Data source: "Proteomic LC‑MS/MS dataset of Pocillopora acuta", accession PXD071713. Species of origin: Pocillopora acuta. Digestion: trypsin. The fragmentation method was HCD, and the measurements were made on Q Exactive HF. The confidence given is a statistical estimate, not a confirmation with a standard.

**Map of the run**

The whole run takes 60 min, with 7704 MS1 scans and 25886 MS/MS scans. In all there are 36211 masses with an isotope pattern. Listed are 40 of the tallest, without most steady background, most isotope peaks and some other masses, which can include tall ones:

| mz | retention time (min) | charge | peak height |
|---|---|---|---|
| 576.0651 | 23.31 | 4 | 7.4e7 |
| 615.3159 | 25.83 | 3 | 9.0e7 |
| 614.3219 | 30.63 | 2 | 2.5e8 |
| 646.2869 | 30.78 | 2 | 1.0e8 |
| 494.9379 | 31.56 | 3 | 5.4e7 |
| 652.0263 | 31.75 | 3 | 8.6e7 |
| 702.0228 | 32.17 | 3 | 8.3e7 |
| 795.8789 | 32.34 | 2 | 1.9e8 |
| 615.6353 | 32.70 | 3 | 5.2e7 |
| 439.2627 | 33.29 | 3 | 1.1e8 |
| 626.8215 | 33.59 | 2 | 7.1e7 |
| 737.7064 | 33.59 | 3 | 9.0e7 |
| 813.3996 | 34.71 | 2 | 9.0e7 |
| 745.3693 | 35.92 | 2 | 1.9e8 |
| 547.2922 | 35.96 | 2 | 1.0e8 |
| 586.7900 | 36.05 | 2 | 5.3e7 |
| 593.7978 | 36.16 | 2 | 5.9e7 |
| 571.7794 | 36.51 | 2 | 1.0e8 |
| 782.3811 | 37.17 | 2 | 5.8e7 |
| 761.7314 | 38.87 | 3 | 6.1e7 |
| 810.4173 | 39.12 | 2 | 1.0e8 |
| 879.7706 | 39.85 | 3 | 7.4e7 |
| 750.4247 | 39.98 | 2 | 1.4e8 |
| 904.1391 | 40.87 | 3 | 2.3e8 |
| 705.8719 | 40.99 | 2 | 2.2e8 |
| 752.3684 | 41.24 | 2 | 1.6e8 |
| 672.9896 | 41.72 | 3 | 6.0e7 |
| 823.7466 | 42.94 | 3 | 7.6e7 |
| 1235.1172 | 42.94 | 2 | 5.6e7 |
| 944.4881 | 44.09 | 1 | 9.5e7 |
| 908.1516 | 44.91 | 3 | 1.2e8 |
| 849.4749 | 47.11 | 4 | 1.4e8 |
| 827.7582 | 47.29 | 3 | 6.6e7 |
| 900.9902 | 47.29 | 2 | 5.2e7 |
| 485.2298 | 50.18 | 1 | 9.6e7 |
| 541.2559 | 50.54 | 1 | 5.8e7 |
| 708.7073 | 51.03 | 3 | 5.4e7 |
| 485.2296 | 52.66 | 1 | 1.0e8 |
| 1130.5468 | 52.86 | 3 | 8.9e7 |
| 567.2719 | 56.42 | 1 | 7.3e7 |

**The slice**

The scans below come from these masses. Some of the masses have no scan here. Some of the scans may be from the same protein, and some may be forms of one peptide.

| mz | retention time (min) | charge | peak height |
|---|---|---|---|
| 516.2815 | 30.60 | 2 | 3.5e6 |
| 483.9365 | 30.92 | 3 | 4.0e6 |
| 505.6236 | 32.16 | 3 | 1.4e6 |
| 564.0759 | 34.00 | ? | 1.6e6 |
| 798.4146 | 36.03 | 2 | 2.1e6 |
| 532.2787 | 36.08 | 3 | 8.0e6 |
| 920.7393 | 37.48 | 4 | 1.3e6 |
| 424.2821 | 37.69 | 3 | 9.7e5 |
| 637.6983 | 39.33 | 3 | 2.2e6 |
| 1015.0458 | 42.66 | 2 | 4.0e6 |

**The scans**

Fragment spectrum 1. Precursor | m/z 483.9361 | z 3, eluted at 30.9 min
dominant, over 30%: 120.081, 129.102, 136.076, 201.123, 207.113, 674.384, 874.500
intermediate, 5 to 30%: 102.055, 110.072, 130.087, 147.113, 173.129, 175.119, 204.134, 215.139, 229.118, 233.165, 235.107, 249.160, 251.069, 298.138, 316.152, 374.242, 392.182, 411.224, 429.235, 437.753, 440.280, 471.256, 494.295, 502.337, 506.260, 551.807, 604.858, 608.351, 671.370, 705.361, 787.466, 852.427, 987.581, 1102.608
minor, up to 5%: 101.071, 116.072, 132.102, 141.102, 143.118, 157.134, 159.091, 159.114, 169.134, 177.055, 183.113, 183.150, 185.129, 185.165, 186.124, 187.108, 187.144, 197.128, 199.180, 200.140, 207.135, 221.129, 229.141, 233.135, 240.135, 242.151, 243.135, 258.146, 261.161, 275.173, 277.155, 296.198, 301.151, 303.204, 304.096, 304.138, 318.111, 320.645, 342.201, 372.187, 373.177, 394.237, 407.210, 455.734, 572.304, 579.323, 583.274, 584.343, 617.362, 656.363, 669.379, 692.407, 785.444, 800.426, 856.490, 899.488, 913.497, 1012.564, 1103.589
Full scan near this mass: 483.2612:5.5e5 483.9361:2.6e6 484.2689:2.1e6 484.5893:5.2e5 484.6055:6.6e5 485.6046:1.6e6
Proposed sequence: AYLDISIGDKAVGK
Confidence: confident
Source protein: peptidylprolyl isomerase (pdam_00014048, A0A3M6TUJ7, Pocillopora damicornis)
Labelled peaks: imm. Y at 136.08, a2 at 207.11, y1-H2O at 129.10, IS internal at 201.12, y7 at 674.38, y9 at 874.50, b2 at 235.11, LD internal at 229.12, y8 at 787.47, y10^2+ at 494.30, y9^2+ at 437.75, y2 at 204.13, y12^2+ at 608.35, y11^2+ at 551.81, IS-CO internal at 173.13, y1 at 147.11, YL-CO internal at 249.16, y5 at 502.34, DIS-H2O internal at 298.14, y4 at 374.24, y1-NH3 at 130.09, y11 at 1102.61, y9-NH3^2+ at 429.24, y10 at 987.58, DIS internal at 316.15, YLD internal at 392.18, y8^2+ at 394.24, IS-H2O internal at 183.11, y3 at 303.20, GDKA internal at 372.19, y6 at 617.36, LDI internal at 342.20, y2-H2O at 186.12, SIG-H2O internal at 240.14, y2-NH3 at 187.11, SIG internal at 258.15, y9-H2O at 856.49, GDK internal at 301.15, YL internal at 277.16, KA internal at 200.14

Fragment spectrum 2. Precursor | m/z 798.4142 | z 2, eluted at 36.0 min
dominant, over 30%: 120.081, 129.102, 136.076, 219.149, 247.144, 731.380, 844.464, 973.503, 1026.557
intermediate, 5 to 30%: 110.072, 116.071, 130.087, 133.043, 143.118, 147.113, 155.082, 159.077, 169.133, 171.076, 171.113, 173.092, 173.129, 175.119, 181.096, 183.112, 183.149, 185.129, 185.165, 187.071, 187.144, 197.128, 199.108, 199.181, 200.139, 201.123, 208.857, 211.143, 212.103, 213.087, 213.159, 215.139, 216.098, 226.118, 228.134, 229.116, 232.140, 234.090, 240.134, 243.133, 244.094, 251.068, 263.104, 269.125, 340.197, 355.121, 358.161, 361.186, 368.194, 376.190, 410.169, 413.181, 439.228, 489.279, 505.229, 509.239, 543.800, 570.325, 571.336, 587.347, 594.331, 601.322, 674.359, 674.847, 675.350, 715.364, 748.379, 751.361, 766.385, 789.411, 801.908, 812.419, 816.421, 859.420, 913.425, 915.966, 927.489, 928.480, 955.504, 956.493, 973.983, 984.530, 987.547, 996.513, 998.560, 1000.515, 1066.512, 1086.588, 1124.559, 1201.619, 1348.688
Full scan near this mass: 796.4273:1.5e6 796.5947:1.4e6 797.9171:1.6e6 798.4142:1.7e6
Proposed sequence: VFFDIEIGGQKEGR at M+1
Confidence: confident
Source protein: peptidylprolyl isomerase (pdam_00014048, A0A3M6TUJ7, Pocillopora damicornis)
Labelled peaks: imm. F at 120.08, y7 at 731.38, y9 at 973.50, a2 at 219.15, b2 at 247.14, y8 at 844.46, y12 at 1348.69, y11 at 1201.62, b4 at 509.24, y10 at 1086.59, y12^2+ iso1 at 675.35, y12^2+ at 674.85, FFD internal at 410.17, DI-CO internal at 201.12, y2 at 232.14, y1 at 175.12, y6 at 674.36, IE internal at 243.13, y13^2+ at 748.38, IE-CO internal at 215.14, FD internal at 263.10, DI internal at 229.12, FDIE internal at 505.23, y10^2+ at 543.80, IGG internal at 228.13, y9-H2O at 955.50, b6 at 751.36, EG internal at 187.07, IG internal at 171.11, IG-CO internal at 143.12, FDI internal at 376.19, EG-CO internal at 159.08, p-NH3^2+ at 789.41, y4 at 489.28, y3 at 361.19, DIE internal at 358.16

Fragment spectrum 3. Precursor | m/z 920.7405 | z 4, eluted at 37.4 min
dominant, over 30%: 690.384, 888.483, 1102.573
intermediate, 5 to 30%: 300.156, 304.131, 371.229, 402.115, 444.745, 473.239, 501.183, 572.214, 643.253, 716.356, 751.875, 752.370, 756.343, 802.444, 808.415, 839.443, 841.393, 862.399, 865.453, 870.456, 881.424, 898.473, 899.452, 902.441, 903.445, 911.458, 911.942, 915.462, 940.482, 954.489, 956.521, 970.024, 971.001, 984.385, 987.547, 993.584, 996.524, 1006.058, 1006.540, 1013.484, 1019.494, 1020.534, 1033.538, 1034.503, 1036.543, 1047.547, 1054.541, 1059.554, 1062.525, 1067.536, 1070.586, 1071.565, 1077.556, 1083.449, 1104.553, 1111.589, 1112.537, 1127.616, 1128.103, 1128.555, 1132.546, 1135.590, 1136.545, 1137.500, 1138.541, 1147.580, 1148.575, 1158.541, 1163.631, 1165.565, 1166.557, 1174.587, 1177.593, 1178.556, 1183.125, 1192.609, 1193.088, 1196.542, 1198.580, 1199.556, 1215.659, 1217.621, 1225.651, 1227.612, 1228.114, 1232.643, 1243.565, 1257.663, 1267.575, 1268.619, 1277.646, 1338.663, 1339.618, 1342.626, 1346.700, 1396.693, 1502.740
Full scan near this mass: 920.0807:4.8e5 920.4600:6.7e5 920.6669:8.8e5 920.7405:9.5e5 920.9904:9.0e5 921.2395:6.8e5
Proposed sequence: IEGVQTGQNDRPVQKVEITQSGVIDVPTPFEVAK at M+1
Confidence: fairly confident
Source protein: peptidylprolyl isomerase (pdam_00014048, A0A3M6TUJ7, Pocillopora damicornis)
Labelled peaks: y8 at 888.48, y10 at 1102.57, y6 at 690.38, b25^2+ at 1346.70, y11 at 1215.66, b3 at 300.16, y9 at 987.55, b23^2+ at 1232.64, PFEV internal at 473.24, b18^2+ at 996.52, y8^2+ at 444.75, b11 at 1198.58, y20-NH3^2+ at 1070.59, b22-NH3^2+ at 1174.59, y19-NH3^2+ at 1006.54

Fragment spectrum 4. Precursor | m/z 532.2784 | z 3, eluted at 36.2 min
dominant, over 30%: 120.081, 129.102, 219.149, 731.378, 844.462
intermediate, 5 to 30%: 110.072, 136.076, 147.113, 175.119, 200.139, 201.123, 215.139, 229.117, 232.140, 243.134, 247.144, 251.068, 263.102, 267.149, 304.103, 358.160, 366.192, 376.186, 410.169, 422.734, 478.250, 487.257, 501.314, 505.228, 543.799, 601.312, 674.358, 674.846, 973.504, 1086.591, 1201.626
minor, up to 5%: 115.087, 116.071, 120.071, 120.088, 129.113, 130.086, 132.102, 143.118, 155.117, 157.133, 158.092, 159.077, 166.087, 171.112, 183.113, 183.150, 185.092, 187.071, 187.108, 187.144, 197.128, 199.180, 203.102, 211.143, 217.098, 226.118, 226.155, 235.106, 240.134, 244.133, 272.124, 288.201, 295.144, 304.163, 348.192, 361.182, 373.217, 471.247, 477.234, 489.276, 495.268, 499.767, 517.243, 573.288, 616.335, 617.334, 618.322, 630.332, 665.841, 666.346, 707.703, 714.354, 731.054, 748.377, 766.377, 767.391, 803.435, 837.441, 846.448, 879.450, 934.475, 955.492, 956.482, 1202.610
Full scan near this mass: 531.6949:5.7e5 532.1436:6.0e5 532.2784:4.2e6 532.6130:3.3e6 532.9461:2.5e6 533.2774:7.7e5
Proposed sequence: VFFDIEIGGQKEGR
Confidence: confident
Source protein: peptidylprolyl isomerase (pdam_00014048, A0A3M6TUJ7, Pocillopora damicornis)
Labelled peaks: imm. F at 120.08, y7 at 731.38, a2 at 219.15, y8 at 844.46, y9 at 973.50, y12^2+ at 674.85, b2 at 247.14, y11^2+ at 601.31, FD internal at 263.10, y10^2+ at 543.80, DI-CO internal at 201.12, y8^2+ at 422.73, FDIE internal at 505.23, y9^2+ at 487.26, IE internal at 243.13, y6 at 674.36, FDI internal at 376.19, y2 at 232.14, DIE internal at 358.16, FFD internal at 410.17, DI internal at 229.12, y9-H2O^2+ at 478.25, y1 at 175.12, y7^2+ at 366.19, FF-CO internal at 267.15, IE-CO internal at 215.14, y10 at 1086.59, y11 at 1201.63, y13^2+ at 748.38, y4 at 489.28, FD-CO internal at 235.11, y7-NH3 at 714.35, IG-CO internal at 143.12, y3 at 361.18, y9-H2O at 955.49, FF internal at 295.14, b7-H2O at 846.45, y5 at 617.33, y9-NH3 at 956.48, EG-CO internal at 159.08, imm. R at 129.11, IG internal at 171.11, y12-H2O^2+ iso1 at 666.35, y12-H2O^2+ at 665.84, EG internal at 187.07, DIEI internal at 471.25, y1-NH3 at 158.09

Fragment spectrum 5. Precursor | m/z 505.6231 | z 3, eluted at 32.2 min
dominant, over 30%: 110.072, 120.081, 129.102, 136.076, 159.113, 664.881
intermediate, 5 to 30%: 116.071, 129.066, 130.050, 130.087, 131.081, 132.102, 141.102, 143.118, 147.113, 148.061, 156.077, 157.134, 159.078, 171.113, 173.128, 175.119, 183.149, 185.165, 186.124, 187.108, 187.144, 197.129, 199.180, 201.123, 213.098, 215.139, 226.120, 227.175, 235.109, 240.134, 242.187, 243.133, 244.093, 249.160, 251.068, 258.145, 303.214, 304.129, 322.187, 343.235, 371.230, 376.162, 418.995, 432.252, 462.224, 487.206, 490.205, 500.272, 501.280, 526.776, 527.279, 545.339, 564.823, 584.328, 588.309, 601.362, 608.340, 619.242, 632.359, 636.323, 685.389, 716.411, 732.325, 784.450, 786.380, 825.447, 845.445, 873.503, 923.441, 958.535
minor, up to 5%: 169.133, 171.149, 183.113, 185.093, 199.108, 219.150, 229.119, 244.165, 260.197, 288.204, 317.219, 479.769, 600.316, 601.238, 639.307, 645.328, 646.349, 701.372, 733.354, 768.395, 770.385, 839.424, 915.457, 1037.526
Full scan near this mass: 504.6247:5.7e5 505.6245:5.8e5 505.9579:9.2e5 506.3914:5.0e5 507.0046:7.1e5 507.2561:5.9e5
Proposed sequence: SVLSGLLEKSPTQR
Confidence: confident
Source protein: non-specific serine/threonine protein kinase (pdam_00018836, A0A3M6UYZ8, Pocillopora damicornis)
Labelled peaks: a2 at 159.11, y12^2+ at 664.88, b2 at 187.11, y1 at 175.12, y11^2+ at 608.34, y5 at 588.31, y7 at 845.45, y6 at 716.41, LSG internal at 258.15, LSG-H2O internal at 240.13, y8 at 958.54, LEK internal at 371.23, y4 at 501.28, y10^2+ at 564.82, y8^2+ at 479.77

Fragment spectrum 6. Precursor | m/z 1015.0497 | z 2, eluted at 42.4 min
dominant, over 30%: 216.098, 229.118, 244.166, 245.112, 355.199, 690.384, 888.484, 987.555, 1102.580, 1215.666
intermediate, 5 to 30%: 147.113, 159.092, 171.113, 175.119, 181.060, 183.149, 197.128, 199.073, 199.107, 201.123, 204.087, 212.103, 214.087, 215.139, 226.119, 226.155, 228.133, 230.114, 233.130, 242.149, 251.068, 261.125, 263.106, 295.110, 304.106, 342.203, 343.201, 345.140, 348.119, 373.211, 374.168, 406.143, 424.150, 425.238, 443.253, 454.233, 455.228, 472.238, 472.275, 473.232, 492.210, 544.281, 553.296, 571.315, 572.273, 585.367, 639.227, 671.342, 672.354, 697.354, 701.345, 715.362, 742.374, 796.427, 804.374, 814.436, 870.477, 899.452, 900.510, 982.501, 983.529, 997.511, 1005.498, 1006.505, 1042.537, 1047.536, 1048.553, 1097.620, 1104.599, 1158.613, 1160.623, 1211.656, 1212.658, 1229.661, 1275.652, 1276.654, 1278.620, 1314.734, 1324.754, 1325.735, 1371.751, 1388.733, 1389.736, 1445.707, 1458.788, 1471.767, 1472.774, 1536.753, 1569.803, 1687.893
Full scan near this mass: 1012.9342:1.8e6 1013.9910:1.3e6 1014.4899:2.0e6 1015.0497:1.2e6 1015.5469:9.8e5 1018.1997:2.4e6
Proposed sequence: VEITQSGVIDVPTPFEVAK
Confidence: confident
Source protein: peptidylprolyl isomerase (pdam_00014048, A0A3M6TUJ7, Pocillopora damicornis)
Labelled peaks: y8 at 888.48, y11 at 1215.67, b2 at 229.12, y6 at 690.38, y10 at 1102.58, y9 at 987.56, y14 at 1458.79, y13 at 1371.75, a2 at 201.12, b3 at 342.20, PTPFEV internal at 671.34, y1 at 147.11, b4-H2O at 425.24, b8 at 814.44, TQSG internal at 374.17, y12 at 1314.73, b4 at 443.25, y8-H2O at 870.48, b8-H2O at 796.43, b5 at 571.32, PTPFE internal at 572.27, b7 at 715.36, ITQ internal at 343.20, PFEVA internal at 544.28, b7-H2O at 697.35, y16 at 1687.89, EITQ internal at 472.24, b10 at 1042.54, b5-H2O at 553.30

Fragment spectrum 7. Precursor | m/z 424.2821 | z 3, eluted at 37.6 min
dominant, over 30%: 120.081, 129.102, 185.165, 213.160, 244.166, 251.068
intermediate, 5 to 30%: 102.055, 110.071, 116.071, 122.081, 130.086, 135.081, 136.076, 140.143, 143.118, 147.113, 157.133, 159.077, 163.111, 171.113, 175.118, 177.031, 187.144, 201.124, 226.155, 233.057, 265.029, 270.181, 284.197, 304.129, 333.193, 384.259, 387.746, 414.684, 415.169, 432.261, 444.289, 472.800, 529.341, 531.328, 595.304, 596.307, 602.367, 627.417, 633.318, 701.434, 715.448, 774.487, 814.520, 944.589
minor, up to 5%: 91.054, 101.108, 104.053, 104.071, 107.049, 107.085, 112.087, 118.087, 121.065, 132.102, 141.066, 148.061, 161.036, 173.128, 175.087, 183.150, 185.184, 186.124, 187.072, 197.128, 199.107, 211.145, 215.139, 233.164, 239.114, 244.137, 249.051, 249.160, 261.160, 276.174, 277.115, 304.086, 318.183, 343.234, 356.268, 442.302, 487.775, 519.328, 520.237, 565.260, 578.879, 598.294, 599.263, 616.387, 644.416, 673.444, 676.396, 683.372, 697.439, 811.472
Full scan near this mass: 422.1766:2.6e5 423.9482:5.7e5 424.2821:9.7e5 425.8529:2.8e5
Proposed sequence: IVIGLFGKVVPK at M+1
Confidence: confident
Source protein: peptidylprolyl isomerase (pdam_00014048, A0A3M6TUJ7, Pocillopora damicornis)
Labelled peaks: a2 at 185.17, y1-H2O at 129.10, y2 at 244.17, imm. F at 120.08, b2 at 213.16, y7 at 774.49, y9^2+ at 472.80, y9 at 944.59, y1 at 147.11, y6 at 627.42, y10^2+ at 529.34, y7^2+ at 387.75, y2-H2O at 226.16, IGL internal at 284.20, y1-NH3 at 130.09, y8^2+ at 444.29, FGKV internal at 432.26, GKVV internal at 384.26, VIG internal at 270.18, FGK internal at 333.19, y3 at 343.23, y4 at 442.30, GLF internal at 318.18, y11^2+ at 578.88, imm. K at 101.11

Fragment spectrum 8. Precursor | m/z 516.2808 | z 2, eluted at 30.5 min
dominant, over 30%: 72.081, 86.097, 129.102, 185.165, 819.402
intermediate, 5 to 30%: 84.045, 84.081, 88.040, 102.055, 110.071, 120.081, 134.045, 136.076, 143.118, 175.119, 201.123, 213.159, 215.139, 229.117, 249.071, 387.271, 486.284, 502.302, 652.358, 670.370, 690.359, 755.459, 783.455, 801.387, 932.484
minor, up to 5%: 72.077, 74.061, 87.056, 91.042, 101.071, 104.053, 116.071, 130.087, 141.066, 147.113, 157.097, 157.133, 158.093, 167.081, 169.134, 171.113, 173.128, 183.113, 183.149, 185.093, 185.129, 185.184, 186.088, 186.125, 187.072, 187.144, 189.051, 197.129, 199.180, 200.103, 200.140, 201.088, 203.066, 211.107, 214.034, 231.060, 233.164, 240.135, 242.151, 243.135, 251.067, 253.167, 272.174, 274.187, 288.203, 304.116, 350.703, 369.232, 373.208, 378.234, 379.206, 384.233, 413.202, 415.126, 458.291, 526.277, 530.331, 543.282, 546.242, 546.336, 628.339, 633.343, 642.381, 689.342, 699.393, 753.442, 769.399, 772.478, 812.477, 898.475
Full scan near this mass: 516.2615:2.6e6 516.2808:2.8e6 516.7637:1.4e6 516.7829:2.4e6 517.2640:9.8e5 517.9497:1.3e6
Proposed sequence: VLEGMDIVR
Confidence: confident
Source protein: a variant or close relative of peptidylprolyl isomerase (pdam_00014048, A0A3M6TUJ7, Pocillopora damicornis)
Labelled peaks: imm. L/I at 86.10, imm. V at 72.08, a2 at 185.17, y7 at 819.40, y6 at 690.36, b2 at 213.16, y1 at 175.12, DI-CO internal at 201.12, y8 at 932.48, imm. D at 88.04, imm. E at 102.06, imm. E-H2O at 84.05, y3 at 387.27, y7-H2O at 801.39, DI internal at 229.12, LE-CO internal at 215.14, y4 at 502.30, LE internal at 243.14, y5 at 633.34, imm. M at 104.05, y1-NH3 at 158.09, y2 at 274.19, EG internal at 187.07

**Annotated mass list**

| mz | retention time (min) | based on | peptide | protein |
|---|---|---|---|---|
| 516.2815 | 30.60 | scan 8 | VLEGMDIVR | a variant or close relative of peptidylprolyl isomerase (A0A3M6TUJ7) |
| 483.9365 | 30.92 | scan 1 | AYLDISIGDKAVGK | peptidylprolyl isomerase (A0A3M6TUJ7) |
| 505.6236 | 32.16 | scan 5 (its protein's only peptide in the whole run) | SVLSGLLEKSPTQR | non-specific serine/threonine protein kinase (A0A3M6UYZ8) (rests on one peptide) |
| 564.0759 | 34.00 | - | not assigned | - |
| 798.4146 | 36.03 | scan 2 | VFFDIEIGGQKEGR at M+1 | peptidylprolyl isomerase (A0A3M6TUJ7) |
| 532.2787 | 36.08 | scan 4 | VFFDIEIGGQKEGR | peptidylprolyl isomerase (A0A3M6TUJ7) |
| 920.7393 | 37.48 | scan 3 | IEGVQTGQNDRPVQKVEITQSGVIDVPTPFEVAK at M+1 | peptidylprolyl isomerase (A0A3M6TUJ7) |
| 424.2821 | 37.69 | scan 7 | IVIGLFGKVVPK at M+1 | peptidylprolyl isomerase (A0A3M6TUJ7) |
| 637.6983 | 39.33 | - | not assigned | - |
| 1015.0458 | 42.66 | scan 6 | VEITQSGVIDVPTPFEVAK | peptidylprolyl isomerase (A0A3M6TUJ7) |

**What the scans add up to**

- Scans 1, 2, 3, 4, 6, 7 and 8: 6 peptides of peptidylprolyl isomerase (pdam_00014048, A0A3M6TUJ7, Pocillopora damicornis) or of its close relatives.